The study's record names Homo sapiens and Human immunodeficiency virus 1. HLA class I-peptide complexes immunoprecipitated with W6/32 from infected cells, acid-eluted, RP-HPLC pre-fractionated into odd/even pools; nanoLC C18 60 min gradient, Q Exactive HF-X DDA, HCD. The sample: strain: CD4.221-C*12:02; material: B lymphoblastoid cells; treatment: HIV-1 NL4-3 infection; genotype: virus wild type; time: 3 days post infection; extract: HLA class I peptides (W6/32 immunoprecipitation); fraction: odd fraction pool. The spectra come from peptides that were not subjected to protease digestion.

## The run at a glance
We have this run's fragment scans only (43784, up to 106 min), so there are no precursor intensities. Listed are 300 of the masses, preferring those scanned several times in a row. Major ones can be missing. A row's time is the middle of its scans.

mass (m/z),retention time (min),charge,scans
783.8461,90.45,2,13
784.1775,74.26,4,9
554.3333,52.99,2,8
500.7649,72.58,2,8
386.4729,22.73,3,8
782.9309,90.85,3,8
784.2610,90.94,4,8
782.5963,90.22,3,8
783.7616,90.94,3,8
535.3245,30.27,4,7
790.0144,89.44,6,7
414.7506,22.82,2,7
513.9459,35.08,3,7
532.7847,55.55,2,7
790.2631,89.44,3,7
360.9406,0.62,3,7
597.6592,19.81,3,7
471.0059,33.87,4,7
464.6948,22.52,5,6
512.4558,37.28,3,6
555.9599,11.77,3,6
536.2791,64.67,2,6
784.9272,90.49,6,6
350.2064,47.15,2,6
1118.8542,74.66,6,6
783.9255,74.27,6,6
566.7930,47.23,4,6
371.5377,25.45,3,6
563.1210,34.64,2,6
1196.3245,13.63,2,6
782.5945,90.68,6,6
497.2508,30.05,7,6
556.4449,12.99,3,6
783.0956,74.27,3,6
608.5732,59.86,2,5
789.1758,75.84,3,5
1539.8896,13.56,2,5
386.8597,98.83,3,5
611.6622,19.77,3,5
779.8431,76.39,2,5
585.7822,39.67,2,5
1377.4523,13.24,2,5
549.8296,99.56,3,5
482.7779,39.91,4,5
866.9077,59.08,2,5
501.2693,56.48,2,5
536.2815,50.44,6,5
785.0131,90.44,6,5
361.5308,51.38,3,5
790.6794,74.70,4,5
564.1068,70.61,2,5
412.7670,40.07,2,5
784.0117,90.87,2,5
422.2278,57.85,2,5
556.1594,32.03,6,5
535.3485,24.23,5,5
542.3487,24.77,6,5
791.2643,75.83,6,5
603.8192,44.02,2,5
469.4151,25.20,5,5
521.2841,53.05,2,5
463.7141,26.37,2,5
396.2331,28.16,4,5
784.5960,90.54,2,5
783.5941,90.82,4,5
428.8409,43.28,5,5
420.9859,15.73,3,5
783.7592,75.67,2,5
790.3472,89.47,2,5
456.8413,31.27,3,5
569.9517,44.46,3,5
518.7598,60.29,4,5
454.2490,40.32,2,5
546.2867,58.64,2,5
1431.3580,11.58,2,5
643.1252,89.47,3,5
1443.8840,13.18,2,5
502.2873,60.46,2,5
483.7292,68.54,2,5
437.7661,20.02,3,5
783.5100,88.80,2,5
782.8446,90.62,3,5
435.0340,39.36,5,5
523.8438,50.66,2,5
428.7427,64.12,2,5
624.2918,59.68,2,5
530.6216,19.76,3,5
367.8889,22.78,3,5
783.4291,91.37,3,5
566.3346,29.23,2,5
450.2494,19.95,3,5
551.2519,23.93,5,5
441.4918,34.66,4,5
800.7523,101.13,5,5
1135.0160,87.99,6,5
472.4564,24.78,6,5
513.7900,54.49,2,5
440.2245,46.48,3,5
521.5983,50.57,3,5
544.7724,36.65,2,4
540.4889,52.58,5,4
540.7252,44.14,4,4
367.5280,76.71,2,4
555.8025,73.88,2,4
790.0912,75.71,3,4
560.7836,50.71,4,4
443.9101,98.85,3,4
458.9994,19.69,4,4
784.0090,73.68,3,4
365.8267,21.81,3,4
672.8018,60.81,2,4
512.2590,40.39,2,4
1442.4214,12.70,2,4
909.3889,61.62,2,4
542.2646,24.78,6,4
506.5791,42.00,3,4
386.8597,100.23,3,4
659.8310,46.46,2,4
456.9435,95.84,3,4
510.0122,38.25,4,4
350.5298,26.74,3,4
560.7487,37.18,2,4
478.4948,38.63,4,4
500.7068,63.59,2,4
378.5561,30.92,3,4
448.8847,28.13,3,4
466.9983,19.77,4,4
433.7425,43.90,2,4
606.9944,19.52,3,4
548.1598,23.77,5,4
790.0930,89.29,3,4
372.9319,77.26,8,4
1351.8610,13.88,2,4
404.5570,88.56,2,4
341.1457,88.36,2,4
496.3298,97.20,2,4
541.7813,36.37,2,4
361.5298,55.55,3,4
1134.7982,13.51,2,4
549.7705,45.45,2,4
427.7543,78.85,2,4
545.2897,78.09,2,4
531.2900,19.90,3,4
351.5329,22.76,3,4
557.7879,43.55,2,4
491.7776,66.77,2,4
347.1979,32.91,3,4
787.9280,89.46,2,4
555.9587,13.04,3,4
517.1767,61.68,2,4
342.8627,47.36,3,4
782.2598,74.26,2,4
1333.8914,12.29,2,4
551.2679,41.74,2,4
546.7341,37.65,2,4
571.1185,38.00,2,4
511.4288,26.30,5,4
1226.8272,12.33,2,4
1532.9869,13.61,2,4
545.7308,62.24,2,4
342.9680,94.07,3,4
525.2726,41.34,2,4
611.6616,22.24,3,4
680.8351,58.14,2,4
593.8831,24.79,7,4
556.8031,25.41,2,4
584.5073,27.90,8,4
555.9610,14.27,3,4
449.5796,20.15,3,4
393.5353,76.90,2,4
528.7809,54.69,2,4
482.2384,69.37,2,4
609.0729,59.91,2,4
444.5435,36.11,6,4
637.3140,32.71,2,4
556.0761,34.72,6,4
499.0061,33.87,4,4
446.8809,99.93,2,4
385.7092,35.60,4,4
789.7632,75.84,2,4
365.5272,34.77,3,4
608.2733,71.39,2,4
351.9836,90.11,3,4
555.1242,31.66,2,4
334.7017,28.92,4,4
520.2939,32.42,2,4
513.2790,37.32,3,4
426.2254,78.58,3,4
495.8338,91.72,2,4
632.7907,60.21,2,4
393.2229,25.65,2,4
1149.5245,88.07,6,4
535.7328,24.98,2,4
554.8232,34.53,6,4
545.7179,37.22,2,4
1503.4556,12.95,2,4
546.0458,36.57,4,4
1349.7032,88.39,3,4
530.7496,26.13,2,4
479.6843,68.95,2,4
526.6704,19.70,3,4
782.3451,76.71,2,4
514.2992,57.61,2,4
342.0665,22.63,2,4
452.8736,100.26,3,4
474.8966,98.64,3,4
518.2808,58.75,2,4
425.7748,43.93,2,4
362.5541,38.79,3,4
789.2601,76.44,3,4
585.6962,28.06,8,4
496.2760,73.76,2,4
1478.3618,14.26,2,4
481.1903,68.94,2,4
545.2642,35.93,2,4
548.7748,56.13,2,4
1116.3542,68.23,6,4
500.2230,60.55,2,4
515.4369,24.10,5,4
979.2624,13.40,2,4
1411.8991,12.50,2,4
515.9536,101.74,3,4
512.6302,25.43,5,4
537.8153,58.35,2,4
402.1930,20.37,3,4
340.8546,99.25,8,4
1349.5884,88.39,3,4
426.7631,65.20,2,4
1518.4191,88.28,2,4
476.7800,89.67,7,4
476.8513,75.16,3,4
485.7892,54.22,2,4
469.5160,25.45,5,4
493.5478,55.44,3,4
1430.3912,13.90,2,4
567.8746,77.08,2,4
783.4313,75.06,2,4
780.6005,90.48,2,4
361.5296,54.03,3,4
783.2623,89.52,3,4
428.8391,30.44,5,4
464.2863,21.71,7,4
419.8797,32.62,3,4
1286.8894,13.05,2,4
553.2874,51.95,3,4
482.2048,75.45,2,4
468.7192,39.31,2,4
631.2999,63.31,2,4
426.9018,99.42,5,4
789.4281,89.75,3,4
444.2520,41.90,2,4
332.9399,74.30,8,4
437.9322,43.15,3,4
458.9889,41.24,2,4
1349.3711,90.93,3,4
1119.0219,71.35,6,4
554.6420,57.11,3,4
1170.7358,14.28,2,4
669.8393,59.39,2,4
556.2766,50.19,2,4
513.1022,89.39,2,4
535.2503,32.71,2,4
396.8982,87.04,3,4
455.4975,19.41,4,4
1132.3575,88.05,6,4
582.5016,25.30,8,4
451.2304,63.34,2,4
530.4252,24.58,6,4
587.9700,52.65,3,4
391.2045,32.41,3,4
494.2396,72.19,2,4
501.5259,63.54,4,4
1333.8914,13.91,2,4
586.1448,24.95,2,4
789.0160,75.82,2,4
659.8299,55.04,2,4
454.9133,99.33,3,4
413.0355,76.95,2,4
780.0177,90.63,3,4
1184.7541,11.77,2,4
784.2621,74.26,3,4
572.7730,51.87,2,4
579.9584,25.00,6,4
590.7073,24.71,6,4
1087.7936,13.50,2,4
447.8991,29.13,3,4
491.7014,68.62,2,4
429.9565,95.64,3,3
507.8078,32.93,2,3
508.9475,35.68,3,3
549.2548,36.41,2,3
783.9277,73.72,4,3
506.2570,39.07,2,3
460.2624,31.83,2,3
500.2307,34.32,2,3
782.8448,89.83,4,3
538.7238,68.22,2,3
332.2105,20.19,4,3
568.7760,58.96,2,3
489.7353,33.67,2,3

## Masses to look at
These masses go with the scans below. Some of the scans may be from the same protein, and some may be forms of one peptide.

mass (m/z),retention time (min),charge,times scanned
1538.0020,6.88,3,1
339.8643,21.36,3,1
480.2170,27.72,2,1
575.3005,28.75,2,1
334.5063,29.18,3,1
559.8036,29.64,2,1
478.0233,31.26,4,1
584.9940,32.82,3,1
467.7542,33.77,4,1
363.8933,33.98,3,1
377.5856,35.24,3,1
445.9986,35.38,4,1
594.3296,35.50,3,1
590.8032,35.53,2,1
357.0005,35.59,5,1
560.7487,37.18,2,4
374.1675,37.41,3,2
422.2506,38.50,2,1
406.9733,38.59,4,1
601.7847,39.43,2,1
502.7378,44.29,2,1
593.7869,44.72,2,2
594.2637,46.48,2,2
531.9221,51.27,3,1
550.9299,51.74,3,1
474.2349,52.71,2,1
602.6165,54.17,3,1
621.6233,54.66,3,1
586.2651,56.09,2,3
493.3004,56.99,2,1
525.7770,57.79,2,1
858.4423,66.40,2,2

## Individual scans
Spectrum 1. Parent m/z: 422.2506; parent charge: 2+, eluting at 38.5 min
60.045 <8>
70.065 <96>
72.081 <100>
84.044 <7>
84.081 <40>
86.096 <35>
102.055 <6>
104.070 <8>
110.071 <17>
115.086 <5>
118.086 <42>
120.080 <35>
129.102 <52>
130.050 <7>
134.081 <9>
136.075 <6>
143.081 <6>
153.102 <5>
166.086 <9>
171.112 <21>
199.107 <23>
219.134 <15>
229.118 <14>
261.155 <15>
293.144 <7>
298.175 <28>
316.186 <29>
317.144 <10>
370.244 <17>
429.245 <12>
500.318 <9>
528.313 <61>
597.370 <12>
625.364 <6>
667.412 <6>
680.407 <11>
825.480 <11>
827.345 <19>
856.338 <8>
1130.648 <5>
Ion assignments: {"y1": 118.09, "y2": 219.13, "y3": 316.19, "b5": 429.25, "b6": 528.31, "b7": 625.36, "y3-H2O": 298.18, "y7-H2O": 667.41, "a1": 60.05, "a6": 500.32, "a7": 597.37, "internal-AA-CO": 115.09, "internal-AA": 143.08, "internal-AV": 171.11, "internal-PT": 199.11, "internal-KAAV": 370.24, "Imm-P": 70.07, "Imm-V": 72.08, "Imm-K-NH3": 84.08}
Call: SAKAAVPTV
Confidence: 98%

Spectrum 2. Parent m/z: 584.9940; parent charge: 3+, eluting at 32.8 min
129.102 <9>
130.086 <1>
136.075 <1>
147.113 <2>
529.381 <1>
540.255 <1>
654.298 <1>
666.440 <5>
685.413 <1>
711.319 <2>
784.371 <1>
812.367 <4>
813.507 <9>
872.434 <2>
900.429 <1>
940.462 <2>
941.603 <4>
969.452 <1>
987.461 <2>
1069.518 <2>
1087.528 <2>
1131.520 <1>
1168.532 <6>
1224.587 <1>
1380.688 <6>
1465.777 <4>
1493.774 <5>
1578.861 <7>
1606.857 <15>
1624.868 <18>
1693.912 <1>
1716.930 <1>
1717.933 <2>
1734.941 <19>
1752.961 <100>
Ion assignments: {"y1": 147.11, "y4": 529.38, "y5": 666.44, "y6": 813.51, "y7": 941.60, "b4": 540.26, "b5": 654.30, "b6": 711.32, "b7": 812.37, "b8": 940.46, "b9": 1087.53, "b10": 1224.59, "b11": 1380.69, "b12": 1493.77, "b13": 1606.86, "y1-H2O": 129.10, "y1-NH3": 130.09, "y13-H2O": 1578.86, "b9-H2O": 1069.52, "a7": 784.37, "a12": 1465.78, "p": 1752.96, "Imm-Y": 136.08}
Call: RGYYNGTKFHRIIK
Confidence: 99%

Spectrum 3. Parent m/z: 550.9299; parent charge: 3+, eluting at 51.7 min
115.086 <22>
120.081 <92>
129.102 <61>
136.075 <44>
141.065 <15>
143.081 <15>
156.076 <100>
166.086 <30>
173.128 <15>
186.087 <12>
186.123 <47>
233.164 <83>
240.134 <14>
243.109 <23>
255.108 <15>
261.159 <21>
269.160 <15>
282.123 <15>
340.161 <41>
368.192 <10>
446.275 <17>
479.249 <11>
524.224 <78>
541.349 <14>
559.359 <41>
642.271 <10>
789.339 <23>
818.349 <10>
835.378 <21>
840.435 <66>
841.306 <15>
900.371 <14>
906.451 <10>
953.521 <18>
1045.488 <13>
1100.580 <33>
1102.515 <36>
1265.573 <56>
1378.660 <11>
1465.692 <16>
Ion assignments: {"y1": 156.08, "y2": 269.16, "y5": 642.27, "y6": 789.34, "y8": 1045.49, "y9": 1102.52, "y10": 1265.57, "y11": 1378.66, "y12": 1465.69, "b3": 186.09, "y7-NH3": 900.37, "b4-H2O": 255.11, "b5-H2O": 368.19, "Imm-F": 120.08, "Imm-Y": 136.08}
Call: GGASIYGKQFEDELH
Confidence: 99%

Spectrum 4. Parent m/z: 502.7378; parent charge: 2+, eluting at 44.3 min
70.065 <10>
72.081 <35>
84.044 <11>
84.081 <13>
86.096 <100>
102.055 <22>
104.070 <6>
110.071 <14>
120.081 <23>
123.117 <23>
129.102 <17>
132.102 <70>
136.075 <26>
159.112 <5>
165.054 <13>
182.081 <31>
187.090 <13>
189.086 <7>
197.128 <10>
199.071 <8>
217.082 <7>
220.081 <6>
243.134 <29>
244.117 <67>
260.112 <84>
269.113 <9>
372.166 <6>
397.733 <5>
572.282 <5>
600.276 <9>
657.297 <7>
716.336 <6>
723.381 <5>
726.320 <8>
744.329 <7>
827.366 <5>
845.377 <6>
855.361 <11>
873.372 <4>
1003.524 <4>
Ion assignments: {"y1": 132.10, "b3": 372.17, "b5": 600.28, "b6": 657.30, "b7": 744.33, "b8": 873.37, "y2-H2O": 243.13, "b7-H2O": 726.32, "b8-H2O": 855.36, "a5": 572.28, "a7": 716.34, "a8": 845.38, "internal-SE-CO": 189.09, "internal-SE-H2O": 199.07, "internal-SE": 217.08, "Imm-V": 72.08, "Imm-E-H2O": 84.04, "Imm-L/I": 86.10, "Imm-E": 102.06, "Imm-H": 110.07, "Imm-F": 120.08}
Call: FSHEVGSEL
Confidence: 90%

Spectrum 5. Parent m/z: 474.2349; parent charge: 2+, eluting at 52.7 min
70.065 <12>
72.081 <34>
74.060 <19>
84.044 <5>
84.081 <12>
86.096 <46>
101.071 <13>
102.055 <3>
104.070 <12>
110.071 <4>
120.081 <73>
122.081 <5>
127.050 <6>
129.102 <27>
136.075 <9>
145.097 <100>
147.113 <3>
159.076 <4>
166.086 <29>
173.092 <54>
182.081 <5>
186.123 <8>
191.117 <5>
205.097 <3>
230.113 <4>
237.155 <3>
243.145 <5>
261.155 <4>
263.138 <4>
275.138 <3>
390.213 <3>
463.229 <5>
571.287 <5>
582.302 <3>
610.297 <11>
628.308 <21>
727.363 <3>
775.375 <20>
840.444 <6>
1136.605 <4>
Ion assignments: {"y1": 166.09, "y5": 571.29, "y6": 628.31, "y7": 775.38, "b2": 173.09, "a1": 74.06, "a2": 145.10, "internal-GK": 186.12, "internal-FG": 205.10, "internal-GGK": 243.15, "internal-FGGK": 390.21, "Imm-K-NH3": 84.08, "Imm-F": 120.08, "Imm-Y": 136.08}
Call: TAFGGKGYF
Confidence: 99%

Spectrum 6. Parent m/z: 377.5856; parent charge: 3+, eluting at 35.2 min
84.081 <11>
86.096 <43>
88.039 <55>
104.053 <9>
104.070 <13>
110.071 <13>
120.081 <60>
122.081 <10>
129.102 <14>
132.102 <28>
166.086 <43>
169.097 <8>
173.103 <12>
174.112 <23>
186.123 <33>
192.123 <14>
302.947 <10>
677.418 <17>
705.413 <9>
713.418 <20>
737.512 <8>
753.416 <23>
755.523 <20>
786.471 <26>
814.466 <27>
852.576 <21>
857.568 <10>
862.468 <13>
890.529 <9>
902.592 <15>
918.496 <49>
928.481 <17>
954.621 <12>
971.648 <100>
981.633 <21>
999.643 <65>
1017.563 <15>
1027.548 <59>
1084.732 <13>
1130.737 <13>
Ion assignments: {"y1": 132.10, "b6": 755.52, "b7": 852.58, "b8": 999.64, "b6-H2O": 737.51, "b8-H2O": 981.63, "a8": 971.65, "p": 1130.74, "Imm-K-NH3": 84.08, "Imm-L/I": 86.10, "Imm-F": 120.08}
Call: RTKKKIPFL
Confidence: 90%

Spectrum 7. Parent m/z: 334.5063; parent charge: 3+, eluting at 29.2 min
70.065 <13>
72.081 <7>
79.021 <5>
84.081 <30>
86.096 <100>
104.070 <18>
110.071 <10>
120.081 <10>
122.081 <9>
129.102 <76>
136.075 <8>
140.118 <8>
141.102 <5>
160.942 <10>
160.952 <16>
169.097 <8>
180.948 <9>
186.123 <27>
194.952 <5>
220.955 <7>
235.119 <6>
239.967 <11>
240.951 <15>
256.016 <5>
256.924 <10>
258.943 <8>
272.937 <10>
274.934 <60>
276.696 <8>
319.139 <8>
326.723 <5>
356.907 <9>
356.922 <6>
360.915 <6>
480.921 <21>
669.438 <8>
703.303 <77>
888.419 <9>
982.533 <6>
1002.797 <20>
Ion assignments: {"y2": 319.14, "y6": 703.30, "y8": 888.42, "b3-H2O++": 141.10, "Imm-P": 70.07, "Imm-K-NH3": 84.08, "Imm-L/I": 86.10, "Imm-H": 110.07, "Imm-Y": 136.08}
Call: IGKPASEHY
Confidence: 75%
Runners-up: KGLPSDFHT (5%)
More than one peptide fits the precursor and some of the fragments.

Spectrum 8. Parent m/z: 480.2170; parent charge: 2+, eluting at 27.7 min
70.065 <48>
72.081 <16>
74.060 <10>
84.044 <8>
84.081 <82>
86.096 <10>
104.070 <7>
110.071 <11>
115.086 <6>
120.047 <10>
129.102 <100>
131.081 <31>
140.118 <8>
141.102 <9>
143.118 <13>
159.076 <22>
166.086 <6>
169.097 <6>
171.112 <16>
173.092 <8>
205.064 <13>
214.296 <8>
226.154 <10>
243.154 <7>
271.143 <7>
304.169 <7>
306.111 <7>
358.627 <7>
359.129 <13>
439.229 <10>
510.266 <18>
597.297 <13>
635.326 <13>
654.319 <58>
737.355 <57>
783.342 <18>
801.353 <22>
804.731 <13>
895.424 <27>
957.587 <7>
Ion assignments: {"y3": 439.23, "y4": 510.27, "y5": 597.30, "y6": 654.32, "y7": 801.35, "b2": 159.08, "b3": 306.11, "y7-CH4SO": 737.36, "y7-H2O": 783.34, "a2": 131.08, "Imm-T": 74.06}
Call: SAM(+15.99)GSATRY
Confidence: 99%

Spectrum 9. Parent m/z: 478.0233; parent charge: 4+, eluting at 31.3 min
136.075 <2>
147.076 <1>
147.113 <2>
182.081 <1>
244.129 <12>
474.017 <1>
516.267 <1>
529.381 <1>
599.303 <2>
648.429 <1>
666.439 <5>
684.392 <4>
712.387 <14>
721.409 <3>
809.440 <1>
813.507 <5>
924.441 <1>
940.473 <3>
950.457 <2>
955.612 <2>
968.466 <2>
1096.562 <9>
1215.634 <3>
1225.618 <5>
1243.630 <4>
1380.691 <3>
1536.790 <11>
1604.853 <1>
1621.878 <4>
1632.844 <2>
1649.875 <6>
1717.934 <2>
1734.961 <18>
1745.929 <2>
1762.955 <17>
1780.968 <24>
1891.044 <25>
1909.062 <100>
Relative to scan 2, the neutral mass is about 156.10 Da heavier. Shared peaks include scan 2's y1, y4, y5 and y6. Shifted by that mass: that scan's b7 to 968.47 (b8 here), b8 to 1096.56 (b9 here), b9 to 1243.63 (b10 here), b10 to 1380.69 (b11 here), b11 to 1536.79 (b12 here).
Ion assignments: {"y1": 147.11, "y4": 529.38, "y5": 666.44, "y6": 813.51, "b8": 968.47, "b9": 1096.56, "b10": 1243.63, "b11": 1380.69, "b12": 1536.79, "b13": 1649.88, "b14": 1762.96, "y14-H2O": 1734.96, "b4-NH3": 516.27, "b8-H2O": 950.46, "b10-H2O": 1225.62, "b13-NH3": 1632.84, "b14-NH3": 1745.93, "a8": 940.47, "a10": 1215.63, "a13": 1621.88, "p": 1909.06, "Imm-Y": 136.08}
Call: RRGYYNGTKFHRIIK
Confidence: 99%

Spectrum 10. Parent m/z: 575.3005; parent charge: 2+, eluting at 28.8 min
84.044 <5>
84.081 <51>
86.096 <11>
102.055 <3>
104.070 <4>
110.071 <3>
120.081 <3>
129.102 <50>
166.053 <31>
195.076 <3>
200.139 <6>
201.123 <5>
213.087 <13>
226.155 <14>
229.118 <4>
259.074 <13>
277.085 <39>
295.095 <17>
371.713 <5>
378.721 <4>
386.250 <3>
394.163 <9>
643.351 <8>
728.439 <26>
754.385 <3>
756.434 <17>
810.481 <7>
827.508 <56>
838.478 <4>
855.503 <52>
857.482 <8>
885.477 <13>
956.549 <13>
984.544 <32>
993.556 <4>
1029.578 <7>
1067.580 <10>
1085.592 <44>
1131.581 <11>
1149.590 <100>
Ion assignments: {"y1": 166.05, "y2": 295.10, "y3": 394.16, "b3": 386.25, "b5": 643.35, "b6": 756.43, "b6++": 378.72, "b7": 855.50, "b8": 984.54, "y2-H2O": 277.09, "b7-NH3": 838.48, "a6": 728.44, "a7": 827.51, "a8": 956.55, "p": 1149.59, "Imm-E-H2O": 84.04, "Imm-K-NH3": 84.08, "Imm-L/I": 86.10, "Imm-E": 102.06}
Call: RTKEQIVEM(+15.99)
Confidence: 99%

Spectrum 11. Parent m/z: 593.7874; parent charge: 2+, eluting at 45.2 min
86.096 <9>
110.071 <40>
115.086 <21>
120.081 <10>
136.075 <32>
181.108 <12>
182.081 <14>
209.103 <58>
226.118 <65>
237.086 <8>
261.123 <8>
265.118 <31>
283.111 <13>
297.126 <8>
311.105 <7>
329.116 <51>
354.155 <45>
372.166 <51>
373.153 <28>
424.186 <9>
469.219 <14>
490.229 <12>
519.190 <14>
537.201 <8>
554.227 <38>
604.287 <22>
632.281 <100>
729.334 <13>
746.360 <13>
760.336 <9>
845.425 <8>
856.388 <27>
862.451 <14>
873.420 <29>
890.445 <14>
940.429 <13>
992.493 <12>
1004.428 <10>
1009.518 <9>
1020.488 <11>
Ion assignments: {"y2": 297.13, "b2": 209.10, "b8": 890.45, "b7-NH3": 760.34, "b8-NH3": 873.42, "b9-NH3": 1020.49, "a2": 181.11, "a8": 862.45, "Imm-L/I": 86.10, "Imm-H": 110.07, "Imm-F": 120.08}
Call: HAKDPNNLFM
Confidence: 60%
Further peaks fit a co-eluting peptide: HAYPYPQM(+15.99)Y (2+, m/z 593.26): y1 182.08, y2 329.12, b3 372.17, b4 469.22, y4 554.23, b5 632.28, b6 729.33, b8 1004.43

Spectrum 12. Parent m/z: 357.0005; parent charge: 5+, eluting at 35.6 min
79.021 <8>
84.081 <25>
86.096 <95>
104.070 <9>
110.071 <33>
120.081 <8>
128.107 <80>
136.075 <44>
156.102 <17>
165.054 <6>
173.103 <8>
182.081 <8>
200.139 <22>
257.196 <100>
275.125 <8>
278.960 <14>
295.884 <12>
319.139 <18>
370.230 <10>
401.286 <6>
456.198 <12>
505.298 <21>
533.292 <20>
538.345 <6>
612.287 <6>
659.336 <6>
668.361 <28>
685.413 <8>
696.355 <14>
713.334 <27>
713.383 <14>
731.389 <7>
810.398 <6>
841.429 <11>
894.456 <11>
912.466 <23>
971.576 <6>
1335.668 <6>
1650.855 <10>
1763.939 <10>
Against scan 9, the neutral mass is about 128.10 Da lighter. Shifted by that mass: that scan's y4 to 401.29 (y3 here), y5 to 538.35 (y4 here), y6 to 685.41 (y5 here).
Ion assignments: {"y3": 401.29, "y4": 538.35, "y5": 685.41, "y8": 971.58, "b3": 370.23, "b4": 533.29, "b5": 696.36, "b6": 810.40, "a4": 505.30, "a5": 668.36, "Imm-K-NH3": 84.08, "Imm-L/I": 86.10, "Imm-H": 110.07, "Imm-F": 120.08, "Imm-Y": 136.08}
Call: RRGYYNGTKFHRII
Confidence: 99%

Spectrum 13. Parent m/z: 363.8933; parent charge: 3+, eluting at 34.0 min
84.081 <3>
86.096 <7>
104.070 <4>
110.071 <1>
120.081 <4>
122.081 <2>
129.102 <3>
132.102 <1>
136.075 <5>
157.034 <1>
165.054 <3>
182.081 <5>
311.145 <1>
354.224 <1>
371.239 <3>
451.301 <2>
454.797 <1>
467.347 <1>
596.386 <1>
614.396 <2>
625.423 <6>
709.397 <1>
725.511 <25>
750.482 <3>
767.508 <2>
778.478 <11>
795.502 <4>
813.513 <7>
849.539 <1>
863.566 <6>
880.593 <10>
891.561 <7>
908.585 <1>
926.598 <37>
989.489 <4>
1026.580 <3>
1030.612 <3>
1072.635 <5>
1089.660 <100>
Ion assignments: {"y1": 182.08, "b7": 795.50, "b8": 908.59, "b8++": 454.80, "b6-NH3++": 354.22, "b7-NH3": 778.48, "b8-NH3": 891.56, "a7": 767.51, "a8": 880.59, "p": 1089.66, "Imm-L/I": 86.10, "Imm-Y": 136.08}
Call: RARARIALY
Confidence: 90%

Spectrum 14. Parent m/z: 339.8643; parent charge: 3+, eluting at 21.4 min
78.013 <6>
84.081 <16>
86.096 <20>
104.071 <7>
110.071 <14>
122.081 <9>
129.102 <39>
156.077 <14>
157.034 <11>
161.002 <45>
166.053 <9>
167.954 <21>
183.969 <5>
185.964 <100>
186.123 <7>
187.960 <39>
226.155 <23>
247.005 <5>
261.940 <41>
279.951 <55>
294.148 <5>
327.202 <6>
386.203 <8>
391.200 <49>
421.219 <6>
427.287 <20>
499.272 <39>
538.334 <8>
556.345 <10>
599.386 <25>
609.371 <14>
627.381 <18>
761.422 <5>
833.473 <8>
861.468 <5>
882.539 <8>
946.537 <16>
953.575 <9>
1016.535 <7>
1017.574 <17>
Ion assignments: {"y1": 166.05, "y2": 294.15, "y3": 391.20, "y6": 761.42, "y8": 946.54, "b4": 386.20, "b6": 627.38, "y3-CH4SO": 327.20, "y8-CH4SO": 882.54, "b6-H2O": 609.37, "a6": 599.39, "p": 1017.57, "Imm-K-NH3": 84.08, "Imm-L/I": 86.10}
Call: AGKEKLPKM(+15.99)
Confidence: 99%

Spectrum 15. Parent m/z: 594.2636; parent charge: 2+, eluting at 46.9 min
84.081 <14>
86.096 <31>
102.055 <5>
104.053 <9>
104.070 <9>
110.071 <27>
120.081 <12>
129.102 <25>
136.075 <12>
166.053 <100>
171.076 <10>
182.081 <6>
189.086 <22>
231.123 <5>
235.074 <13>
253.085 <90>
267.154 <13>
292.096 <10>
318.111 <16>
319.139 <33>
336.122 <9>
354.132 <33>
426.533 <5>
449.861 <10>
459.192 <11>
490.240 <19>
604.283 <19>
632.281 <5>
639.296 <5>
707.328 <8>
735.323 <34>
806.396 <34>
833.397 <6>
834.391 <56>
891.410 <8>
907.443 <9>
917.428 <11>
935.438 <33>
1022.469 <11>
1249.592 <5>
Ion assignments: {"y1": 166.05, "y2": 253.09, "y3": 354.13, "b4": 490.24, "b5": 604.28, "b6": 735.32, "b7": 834.39, "b8": 935.44, "b9": 1022.47, "y1-CH4SO": 102.06, "y2-CH4SO": 189.09, "y2-H2O": 235.07, "y3-H2O": 336.12, "b8-H2O": 917.43, "a6": 707.33, "a7": 806.40, "a8": 907.44, "Imm-M": 104.05, "Imm-F": 120.08}
Call: RAFDNMVTSM(+15.99)
Confidence: 99%

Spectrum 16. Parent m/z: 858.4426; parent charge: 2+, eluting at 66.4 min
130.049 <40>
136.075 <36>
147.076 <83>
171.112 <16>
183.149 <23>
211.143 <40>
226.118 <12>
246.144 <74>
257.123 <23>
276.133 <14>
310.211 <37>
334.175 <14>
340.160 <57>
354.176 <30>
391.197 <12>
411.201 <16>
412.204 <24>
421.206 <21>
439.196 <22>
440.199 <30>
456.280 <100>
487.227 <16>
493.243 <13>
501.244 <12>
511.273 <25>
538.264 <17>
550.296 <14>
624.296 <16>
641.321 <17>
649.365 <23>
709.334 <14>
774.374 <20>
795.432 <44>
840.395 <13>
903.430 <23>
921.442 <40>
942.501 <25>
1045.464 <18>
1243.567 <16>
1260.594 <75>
Ion assignments: {"y1": 147.08, "y2": 246.14, "y4": 456.28, "y7": 795.43, "y8": 942.50, "b2": 171.11, "b3": 334.18, "b4": 421.21, "b7": 774.37, "b8": 921.44, "b11": 1260.59, "y1-NH3": 130.05, "b8-H2O": 903.43, "b11-NH3": 1243.57, "internal-PL-CO": 183.15, "internal-PL": 211.14, "internal-PQ": 226.12, "internal-QQ": 257.12, "internal-QF": 276.13, "internal-PLV": 310.21, "internal-PNQ": 340.16, "internal-PQQ": 354.18, "internal-QFPN": 487.23, "internal-PQQF": 501.24, "internal-PNQPL": 550.30, "internal-PNQPLV": 649.37, "Imm-Y": 136.08}
Call: VAYSPQQFPNQPLVQ
Confidence: 99%

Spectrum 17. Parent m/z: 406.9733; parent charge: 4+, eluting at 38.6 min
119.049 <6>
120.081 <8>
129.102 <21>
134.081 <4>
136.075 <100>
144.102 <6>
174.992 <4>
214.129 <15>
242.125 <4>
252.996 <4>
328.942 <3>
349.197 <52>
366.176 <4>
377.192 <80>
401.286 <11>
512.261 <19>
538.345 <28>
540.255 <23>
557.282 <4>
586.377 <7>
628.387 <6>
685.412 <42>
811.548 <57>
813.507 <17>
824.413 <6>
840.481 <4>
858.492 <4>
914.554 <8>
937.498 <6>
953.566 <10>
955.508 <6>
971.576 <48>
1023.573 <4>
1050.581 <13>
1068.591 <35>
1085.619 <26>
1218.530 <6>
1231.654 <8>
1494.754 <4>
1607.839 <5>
Relative to scan 2, this peptide measures about 128.10 Da lighter. Recurring here: that scan's b4. Shifted by that mass: that scan's y4 to 401.29 (y3 here), y5 to 538.35 (y4 here), y6 to 685.41 (y5 here), y7 to 813.51 (y6 here).
Ion assignments: {"y3": 401.29, "y4": 538.35, "y5": 685.41, "y6": 813.51, "y7": 914.55, "y8": 971.58, "y9": 1085.62, "b2": 214.13, "b3": 377.19, "b4": 540.26, "y8-H2O": 953.57, "y9-NH3": 1068.59, "y10-NH3": 1231.65, "a3": 349.20, "a4": 512.26, "Imm-F": 120.08, "Imm-Y": 136.08}
Call: RGYYNGTKFHRII
Confidence: 99%

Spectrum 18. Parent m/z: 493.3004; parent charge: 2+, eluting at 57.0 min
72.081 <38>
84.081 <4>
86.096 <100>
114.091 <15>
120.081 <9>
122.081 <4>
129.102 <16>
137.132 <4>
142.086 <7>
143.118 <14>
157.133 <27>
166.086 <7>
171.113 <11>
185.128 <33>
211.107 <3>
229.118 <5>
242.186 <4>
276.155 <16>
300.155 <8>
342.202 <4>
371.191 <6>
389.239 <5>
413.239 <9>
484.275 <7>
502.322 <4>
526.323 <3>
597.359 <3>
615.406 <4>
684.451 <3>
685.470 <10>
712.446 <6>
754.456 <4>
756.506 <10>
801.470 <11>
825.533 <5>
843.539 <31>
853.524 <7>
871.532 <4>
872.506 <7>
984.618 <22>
Ion assignments: {"y2": 276.16, "y3": 389.24, "y4": 502.32, "y5": 615.41, "y7": 801.47, "y8": 872.51, "b2": 185.13, "b4": 371.19, "b5": 484.28, "b6": 597.36, "a2": 157.13, "internal-DI": 229.12, "internal-IK": 242.19, "internal-ADI": 300.16, "internal-DIL": 342.20, "internal-ADIL": 413.24, "Imm-K-NH3": 84.08, "Imm-L/I": 86.10}
Call: IAADILIKE
Confidence: 99%

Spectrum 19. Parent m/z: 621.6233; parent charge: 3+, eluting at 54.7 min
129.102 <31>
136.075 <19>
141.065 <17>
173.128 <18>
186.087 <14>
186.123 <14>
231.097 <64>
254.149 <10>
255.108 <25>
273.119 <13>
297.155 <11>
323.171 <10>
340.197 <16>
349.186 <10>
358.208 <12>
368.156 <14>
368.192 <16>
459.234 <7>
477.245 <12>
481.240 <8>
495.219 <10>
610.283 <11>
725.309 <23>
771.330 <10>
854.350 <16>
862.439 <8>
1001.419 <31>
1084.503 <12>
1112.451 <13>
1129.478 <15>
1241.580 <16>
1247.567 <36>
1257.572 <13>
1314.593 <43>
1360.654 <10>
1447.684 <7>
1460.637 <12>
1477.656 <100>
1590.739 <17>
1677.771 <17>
Compared with scan 3, this peptide measures about 212.08 Da heavier. Recurring here: that scan's b3. Shifted by that mass: that scan's y1 to 368.16 (y3 here), y2 to 481.24 (y4 here), y5 to 854.35 (y7 here), y6 to 1001.42 (y8 here), y8 to 1257.57 (y10 here).
Ion assignments: {"y2": 231.10, "y3": 368.16, "y4": 481.24, "y5": 610.28, "y6": 725.31, "y7": 854.35, "y8": 1001.42, "y9": 1129.48, "y10": 1257.57, "y11": 1314.59, "y12": 1477.66, "y13": 1590.74, "y14": 1677.77, "b3": 186.09, "b4": 273.12, "b9": 862.44, "y9-NH3": 1112.45, "y12-NH3": 1460.64, "b4-H2O": 255.11, "b5-H2O": 368.19, "internal-GK": 186.12, "internal-YGK": 349.19, "internal-YGKQ": 477.25, "internal-DELH": 495.22, "Imm-Y": 136.08}
Call: GGASIYGKQFEDELHPD
Confidence: 99%

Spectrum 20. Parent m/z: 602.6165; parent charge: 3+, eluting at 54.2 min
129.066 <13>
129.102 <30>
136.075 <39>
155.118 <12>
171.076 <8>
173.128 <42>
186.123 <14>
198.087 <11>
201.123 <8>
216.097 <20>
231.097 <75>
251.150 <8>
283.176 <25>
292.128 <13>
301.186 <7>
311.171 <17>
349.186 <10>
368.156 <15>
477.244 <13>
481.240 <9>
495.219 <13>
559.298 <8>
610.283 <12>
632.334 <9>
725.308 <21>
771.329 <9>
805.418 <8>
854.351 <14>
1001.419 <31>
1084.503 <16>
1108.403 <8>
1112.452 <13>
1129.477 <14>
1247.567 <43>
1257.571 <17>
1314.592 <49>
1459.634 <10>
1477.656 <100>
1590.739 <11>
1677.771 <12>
Against scan 19, the neutral mass is about 57.02 Da lighter. Recurring here: scan 19's y7, y8, y9, y10, y11, y12, y13 and y14. Moved by the same mass: that scan's b3 to 129.07 (b2 here), b4 to 216.10 (b3 here), b9 to 805.42 (b8 here).
Ion assignments: {"y2": 231.10, "y3": 368.16, "y4": 481.24, "y5": 610.28, "y6": 725.31, "y7": 854.35, "y8": 1001.42, "y9": 1129.48, "y10": 1257.57, "y11": 1314.59, "y12": 1477.66, "y13": 1590.74, "y14": 1677.77, "b2": 129.07, "b3": 216.10, "b8": 805.42, "y9-NH3": 1112.45, "y12-H2O": 1459.63, "b3-H2O": 198.09, "b4-H2O": 311.17, "internal-SI-CO": 173.13, "internal-GK": 186.12, "internal-SI": 201.12, "internal-LH": 251.15, "internal-YGK": 349.19, "internal-YGKQ": 477.24, "internal-DELH": 495.22, "Imm-Y": 136.08}
Call: GASIYGKQFEDELHPD
Confidence: 99%

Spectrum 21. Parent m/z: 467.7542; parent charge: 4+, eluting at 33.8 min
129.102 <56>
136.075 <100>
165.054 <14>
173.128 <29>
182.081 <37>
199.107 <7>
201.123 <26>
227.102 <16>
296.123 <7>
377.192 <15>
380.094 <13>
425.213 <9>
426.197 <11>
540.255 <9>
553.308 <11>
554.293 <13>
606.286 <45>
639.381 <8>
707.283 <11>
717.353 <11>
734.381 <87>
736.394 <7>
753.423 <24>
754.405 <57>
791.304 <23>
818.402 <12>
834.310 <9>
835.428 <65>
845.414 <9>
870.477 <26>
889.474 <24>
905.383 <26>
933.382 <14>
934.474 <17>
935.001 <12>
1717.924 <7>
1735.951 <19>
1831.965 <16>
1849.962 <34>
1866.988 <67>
Ion assignments: none
Call: no confident match
Some peaks fit a peptide that may have been co-isolated: VTKPVGGNY (2+, m/z 467.75): y1 182.08, b2 201.12, y2 296.12, y6 606.29, b7 639.38, y7 734.38, b8 753.42, y8 835.43

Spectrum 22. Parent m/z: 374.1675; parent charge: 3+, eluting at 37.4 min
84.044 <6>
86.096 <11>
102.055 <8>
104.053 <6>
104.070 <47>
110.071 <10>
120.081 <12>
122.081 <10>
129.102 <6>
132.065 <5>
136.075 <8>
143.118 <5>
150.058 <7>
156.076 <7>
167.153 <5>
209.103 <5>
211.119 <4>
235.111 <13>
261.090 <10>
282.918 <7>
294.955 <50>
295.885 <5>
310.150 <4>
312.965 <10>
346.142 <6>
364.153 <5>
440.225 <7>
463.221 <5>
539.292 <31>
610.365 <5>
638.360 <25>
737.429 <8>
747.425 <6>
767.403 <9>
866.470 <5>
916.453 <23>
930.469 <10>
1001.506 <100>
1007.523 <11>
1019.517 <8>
Ion assignments: {"y1": 156.08, "b3": 310.15, "Imm-M": 104.05, "Imm-H": 110.07, "Imm-F": 120.08, "Imm-Y": 136.08}
Call: TAHFPYM(+15.99)TH
Confidence: 90%

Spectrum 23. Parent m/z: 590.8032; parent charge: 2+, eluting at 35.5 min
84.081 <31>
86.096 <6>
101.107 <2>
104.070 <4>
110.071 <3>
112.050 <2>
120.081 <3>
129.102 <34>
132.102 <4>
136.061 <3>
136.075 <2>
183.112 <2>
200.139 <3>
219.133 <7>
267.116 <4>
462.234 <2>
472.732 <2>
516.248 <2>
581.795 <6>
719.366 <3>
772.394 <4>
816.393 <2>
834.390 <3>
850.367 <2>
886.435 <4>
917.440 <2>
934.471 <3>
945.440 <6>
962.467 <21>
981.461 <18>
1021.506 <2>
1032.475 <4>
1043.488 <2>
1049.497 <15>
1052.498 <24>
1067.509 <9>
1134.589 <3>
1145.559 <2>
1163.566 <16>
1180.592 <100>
Ion assignments: {"y1": 132.10, "y2": 219.13, "y6": 719.37, "y7": 834.39, "y8": 981.46, "y9": 1052.50, "b2": 200.14, "b4": 462.23, "b8": 962.47, "b9": 1049.50, "b2-NH3": 183.11, "b7-NH3": 816.39, "b8-NH3": 945.44, "b8-H2O++": 472.73, "b9-NH3": 1032.48, "b9-H2O++": 516.25, "a1": 101.11, "a8": 934.47, "a9": 1021.51, "p-H2O++": 581.80, "p": 1180.59, "Imm-K-NH3": 84.08, "Imm-L/I": 86.10, "Imm-F": 120.08}
Call: KAFDRNTESL
Confidence: 99%

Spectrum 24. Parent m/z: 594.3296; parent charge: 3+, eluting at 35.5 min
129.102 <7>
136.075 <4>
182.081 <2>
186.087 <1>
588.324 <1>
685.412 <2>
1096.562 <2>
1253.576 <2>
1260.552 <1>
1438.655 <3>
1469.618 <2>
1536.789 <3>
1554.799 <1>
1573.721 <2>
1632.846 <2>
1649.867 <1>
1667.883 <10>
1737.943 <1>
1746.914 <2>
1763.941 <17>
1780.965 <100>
Compared with scan 9, the neutral mass is about 128.10 Da lighter. Shared peaks include that scan's b9, b12 and b13. Moved by the same mass: that scan's y6 to 685.41 (y5 here).
Ion assignments: {"y5": 685.41, "b9": 1096.56, "b12": 1536.79, "b13": 1649.87, "b13-NH3": 1632.85, "p-H2O+++": 588.32, "p": 1780.97, "Imm-Y": 136.08}
Call: RRGYYNGTKFHRII
Confidence: 60%

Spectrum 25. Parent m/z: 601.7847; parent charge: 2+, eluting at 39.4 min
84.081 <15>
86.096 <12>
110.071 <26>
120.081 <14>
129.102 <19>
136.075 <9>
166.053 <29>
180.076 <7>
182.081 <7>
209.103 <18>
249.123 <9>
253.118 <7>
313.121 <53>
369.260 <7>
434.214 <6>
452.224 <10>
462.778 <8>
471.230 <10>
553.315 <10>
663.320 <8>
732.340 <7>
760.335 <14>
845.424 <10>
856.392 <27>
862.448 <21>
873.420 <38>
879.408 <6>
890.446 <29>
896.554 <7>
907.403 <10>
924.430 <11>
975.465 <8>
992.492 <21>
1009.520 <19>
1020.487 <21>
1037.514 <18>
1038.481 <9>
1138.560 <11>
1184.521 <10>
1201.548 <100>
Ion assignments: {"y1": 166.05, "y2": 313.12, "b2": 209.10, "b4": 452.22, "b6": 663.32, "b8": 890.45, "b9": 1037.51, "y2-CH4SO": 249.12, "b4-H2O": 434.21, "b7-NH3": 760.34, "b8-NH3": 873.42, "b9-NH3": 1020.49, "a8": 862.45, "a9": 1009.52, "Imm-K-NH3": 84.08, "Imm-L/I": 86.10, "Imm-H": 110.07, "Imm-F": 120.08}
Call: HAKDPNNLFM(+15.99)
Confidence: 99%

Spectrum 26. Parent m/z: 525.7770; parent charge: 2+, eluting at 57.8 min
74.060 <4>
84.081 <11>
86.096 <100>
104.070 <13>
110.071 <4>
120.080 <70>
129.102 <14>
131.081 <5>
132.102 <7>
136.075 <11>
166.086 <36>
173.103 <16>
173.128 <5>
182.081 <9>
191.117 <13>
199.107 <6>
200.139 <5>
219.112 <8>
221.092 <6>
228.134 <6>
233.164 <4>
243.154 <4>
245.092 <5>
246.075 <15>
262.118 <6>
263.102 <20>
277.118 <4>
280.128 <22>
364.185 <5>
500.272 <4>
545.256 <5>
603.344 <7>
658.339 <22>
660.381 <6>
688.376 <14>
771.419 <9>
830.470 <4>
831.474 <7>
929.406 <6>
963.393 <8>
Ion assignments: {"y1": 166.09, "y2": 280.13, "b5": 545.26, "b6": 658.34, "b7": 771.42, "y2-H2O": 262.12, "y2-NH3": 263.10, "a1": 74.06, "internal-IN-CO": 200.14, "internal-IN": 228.13, "Imm-L/I": 86.10, "Imm-F": 120.08}
Call: TTVNEIINF
Confidence: 99%

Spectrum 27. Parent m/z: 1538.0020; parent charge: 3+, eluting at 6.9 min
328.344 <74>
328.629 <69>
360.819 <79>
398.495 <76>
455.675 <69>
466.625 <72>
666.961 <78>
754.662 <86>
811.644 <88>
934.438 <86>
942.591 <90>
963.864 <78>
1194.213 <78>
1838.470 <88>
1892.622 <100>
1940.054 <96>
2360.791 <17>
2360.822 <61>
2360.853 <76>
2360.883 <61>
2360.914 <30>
Ion assignments: none
Call: no reliable match

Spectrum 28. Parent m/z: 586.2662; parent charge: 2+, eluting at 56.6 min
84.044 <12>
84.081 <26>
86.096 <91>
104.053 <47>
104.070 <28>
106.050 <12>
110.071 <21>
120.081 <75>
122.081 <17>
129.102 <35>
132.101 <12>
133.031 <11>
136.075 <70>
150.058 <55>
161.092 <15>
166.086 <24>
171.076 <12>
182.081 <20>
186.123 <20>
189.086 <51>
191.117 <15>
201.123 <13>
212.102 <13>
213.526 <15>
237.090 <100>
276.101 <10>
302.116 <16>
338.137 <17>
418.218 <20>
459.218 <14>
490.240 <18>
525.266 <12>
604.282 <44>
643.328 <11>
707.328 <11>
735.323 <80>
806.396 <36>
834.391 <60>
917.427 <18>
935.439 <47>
Against scan 15, this peptide measures about 15.99 Da lighter. The peaks in common include scan 15's b4, b5, b6, b7 and b8. Shifted by that mass: scan 15's y1 to 150.06, y2 to 237.09, y3 to 338.14.
Ion assignments: {"y1": 150.06, "y2": 237.09, "y3": 338.14, "b4": 490.24, "b5": 604.28, "b6": 735.32, "b7": 834.39, "b8": 935.44, "b8-H2O": 917.43, "b8-H2O++": 459.22, "a6": 707.33, "a7": 806.40, "internal-TS-CO": 161.09, "internal-TS-H2O": 171.08, "internal-TS": 189.09, "internal-VT": 201.12, "Imm-M": 104.05, "Imm-F": 120.08}
Call: RAFDNMVTSM
Confidence: 99%

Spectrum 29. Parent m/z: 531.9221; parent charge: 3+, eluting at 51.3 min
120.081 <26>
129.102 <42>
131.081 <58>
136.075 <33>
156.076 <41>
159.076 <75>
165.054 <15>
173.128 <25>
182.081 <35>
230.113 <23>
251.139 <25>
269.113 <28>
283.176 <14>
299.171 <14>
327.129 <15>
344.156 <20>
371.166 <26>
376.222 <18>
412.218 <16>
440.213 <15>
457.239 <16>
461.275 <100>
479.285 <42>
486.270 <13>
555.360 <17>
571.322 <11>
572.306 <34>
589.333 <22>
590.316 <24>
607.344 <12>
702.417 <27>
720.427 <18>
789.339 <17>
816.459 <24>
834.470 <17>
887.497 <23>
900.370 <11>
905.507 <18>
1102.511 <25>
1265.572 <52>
Compared with scan 3, the neutral mass is about 57.02 Da lighter. Recurring here: that scan's y1, y6, y9 and y10.
Ion assignments: {"y1": 156.08, "y6": 789.34, "y9": 1102.51, "y10": 1265.57, "y7-NH3": 900.37, "Imm-F": 120.08, "Imm-Y": 136.08}
Call: GASIYGKQFEDELH
Confidence: 90%

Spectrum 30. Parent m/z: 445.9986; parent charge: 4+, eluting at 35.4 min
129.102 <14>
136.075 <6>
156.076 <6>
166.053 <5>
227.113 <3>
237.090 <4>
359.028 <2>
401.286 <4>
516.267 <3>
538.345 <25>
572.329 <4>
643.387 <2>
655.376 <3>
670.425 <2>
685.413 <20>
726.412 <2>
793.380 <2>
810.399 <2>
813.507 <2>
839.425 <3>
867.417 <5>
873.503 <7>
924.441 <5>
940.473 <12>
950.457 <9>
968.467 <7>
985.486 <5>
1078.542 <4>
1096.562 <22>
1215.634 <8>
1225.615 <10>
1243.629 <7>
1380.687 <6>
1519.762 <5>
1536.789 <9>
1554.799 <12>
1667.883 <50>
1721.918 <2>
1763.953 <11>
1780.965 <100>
Same neutral mass as scan 12, in a different charge state and at about the same time. The peaks in common include scan 12's b6, y3, y4 and y5.
Ion assignments: {"y3": 401.29, "y4": 538.35, "y5": 685.41, "y6": 813.51, "b6": 810.40, "b7": 867.42, "b8": 968.47, "b9": 1096.56, "b10": 1243.63, "b11": 1380.69, "b12": 1536.79, "b4-NH3": 516.27, "b8-H2O": 950.46, "b9-H2O": 1078.54, "b10-H2O": 1225.62, "b12-NH3": 1519.76, "a7": 839.43, "a8": 940.47, "a10": 1215.63, "p": 1780.97, "Imm-Y": 136.08}
Call: RRGYYNGTKFHRII
Confidence: 99%

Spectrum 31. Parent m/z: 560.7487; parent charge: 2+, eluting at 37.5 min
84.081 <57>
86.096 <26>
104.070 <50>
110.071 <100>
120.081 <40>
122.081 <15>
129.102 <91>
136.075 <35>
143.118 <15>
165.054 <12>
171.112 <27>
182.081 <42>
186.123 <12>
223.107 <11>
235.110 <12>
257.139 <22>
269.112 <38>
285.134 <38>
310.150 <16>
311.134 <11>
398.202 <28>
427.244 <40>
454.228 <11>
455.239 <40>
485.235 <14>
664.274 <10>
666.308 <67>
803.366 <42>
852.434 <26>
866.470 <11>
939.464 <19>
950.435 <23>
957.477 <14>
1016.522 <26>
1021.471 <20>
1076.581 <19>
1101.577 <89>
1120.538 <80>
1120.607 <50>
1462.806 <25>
Ion assignments: {"y5": 664.27, "b3": 310.15, "Imm-H": 110.07, "Imm-F": 120.08, "Imm-Y": 136.08}
Call: TAHFPYM(+15.99)TH
Confidence: 45%
Runners-up: SLHNSPTDSY (10%)
More than one peptide fits the precursor and some of the fragments.
Further peaks fit a co-eluting peptide: VAFHPDGKSY (2+, m/z 560.78): b2 171.11, y1 182.08, y2 269.11, y4 454.23, b4 455.24, y6 666.31, y7 803.37, b8 852.43, b9 939.46, y8 950.44, y9 1021.47

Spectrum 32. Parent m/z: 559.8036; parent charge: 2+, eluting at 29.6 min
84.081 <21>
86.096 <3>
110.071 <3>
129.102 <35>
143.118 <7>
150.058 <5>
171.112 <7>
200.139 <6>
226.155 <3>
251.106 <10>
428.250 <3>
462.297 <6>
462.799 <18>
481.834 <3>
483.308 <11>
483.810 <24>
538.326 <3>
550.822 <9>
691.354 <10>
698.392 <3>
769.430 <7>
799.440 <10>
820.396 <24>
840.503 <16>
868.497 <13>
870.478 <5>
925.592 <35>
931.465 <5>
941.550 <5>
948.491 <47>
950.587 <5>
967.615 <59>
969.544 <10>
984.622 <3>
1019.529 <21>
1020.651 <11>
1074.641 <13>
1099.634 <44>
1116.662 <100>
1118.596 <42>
Ion assignments: {"y1": 150.06, "y2": 251.11, "y6": 691.35, "y7": 820.40, "y8": 948.49, "y9": 1019.53, "b2": 171.11, "b4": 428.25, "b7": 769.43, "b8": 868.50, "b9": 969.54, "y8-NH3": 931.47, "a2": 143.12, "a8": 840.50, "a9": 941.55, "p": 1118.60, "Imm-K-NH3": 84.08}
Call: VAKEARNVTM
Confidence: 99%

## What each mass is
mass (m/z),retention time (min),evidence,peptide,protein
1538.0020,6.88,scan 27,unlabelled,-
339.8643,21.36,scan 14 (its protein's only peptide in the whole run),AGKEKLPKM(+15.99),CASP2 (rests on one peptide)
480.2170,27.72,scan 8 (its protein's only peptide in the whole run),SAM(+15.99)GSATRY,RUNX1 (rests on one peptide)
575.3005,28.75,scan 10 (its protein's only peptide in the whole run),RTKEQIVEM(+15.99),SCAND1 (rests on one peptide)
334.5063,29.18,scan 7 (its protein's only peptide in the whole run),IGKPASEHY (uncertain),"ANAPC15, if the peptide is right (rests on one peptide)"
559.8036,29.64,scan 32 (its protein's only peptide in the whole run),VAKEARNVTM,SRP9 (rests on one peptide)
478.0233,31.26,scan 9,RRGYYNGTKFHRIIK,PPIL1
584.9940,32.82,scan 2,RGYYNGTKFHRIIK,PPIL1
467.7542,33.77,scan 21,unlabelled,-
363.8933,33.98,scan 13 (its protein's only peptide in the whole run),RARARIALY,ZC3H12D (rests on one peptide)
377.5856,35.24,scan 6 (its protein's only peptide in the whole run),RTKKKIPFL,STXBP6 (rests on one peptide)
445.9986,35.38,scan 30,RRGYYNGTKFHRII,PPIL1
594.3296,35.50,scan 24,RRGYYNGTKFHRII (uncertain),"PPIL1, if the peptide is right"
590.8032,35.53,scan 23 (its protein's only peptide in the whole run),KAFDRNTESL,SPAG9 (rests on one peptide)
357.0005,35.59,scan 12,RRGYYNGTKFHRII,PPIL1
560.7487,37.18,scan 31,TAHFPYM(+15.99)TH (only a guess),"ATXN2, if the peptide is right"
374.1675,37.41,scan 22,TAHFPYM(+15.99)TH,ATXN2
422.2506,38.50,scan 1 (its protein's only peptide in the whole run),SAKAAVPTV,TLN2 (rests on one peptide)
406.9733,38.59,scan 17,RGYYNGTKFHRII,PPIL1
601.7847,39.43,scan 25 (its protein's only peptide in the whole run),HAKDPNNLFM(+15.99),PSMD2 (rests on one peptide)
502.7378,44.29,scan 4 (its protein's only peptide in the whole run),FSHEVGSEL,ZC3H7A (rests on one peptide)
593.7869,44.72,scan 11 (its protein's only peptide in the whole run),HAKDPNNLFM (uncertain),"PSMD2, if the peptide is right (rests on one peptide)"
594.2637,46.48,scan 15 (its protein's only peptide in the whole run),RAFDNMVTSM(+15.99),TRAPPC2L (rests on one peptide)
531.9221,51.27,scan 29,GASIYGKQFEDELH,PPIL1
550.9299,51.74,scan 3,GGASIYGKQFEDELH,PPIL1
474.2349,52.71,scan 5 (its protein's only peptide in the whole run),TAFGGKGYF,HACL1 (rests on one peptide)
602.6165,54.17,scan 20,GASIYGKQFEDELHPD,PPIL1
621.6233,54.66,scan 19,GGASIYGKQFEDELHPD,PPIL1
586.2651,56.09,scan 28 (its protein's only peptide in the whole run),RAFDNMVTSM,TRAPPC2L (rests on one peptide)
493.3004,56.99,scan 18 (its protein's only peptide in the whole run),IAADILIKE,HEATR1 (rests on one peptide)
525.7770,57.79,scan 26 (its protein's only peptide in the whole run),TTVNEIINF,OR10J3 (rests on one peptide)
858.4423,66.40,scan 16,VAYSPQQFPNQPLVQ,ATXN2

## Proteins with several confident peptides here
- Scans 2, 3, 9, 12, 17, 19, 20, 29 and 30: 8 peptides of Peptidyl-prolyl cis-trans isomerase-like 1 (PPIL1, Q9Y3C6). These scans cover residues 44-58 and 73-89 of its 166 residues. Scan 24 may belong here too.
- Scans 16 and 22: 2 peptides of Ataxin-2 (ATXN2, Q99700). These scans cover residues 1039-1053 and 1294-1302 of its 1313 residues. Scan 31 may belong here too.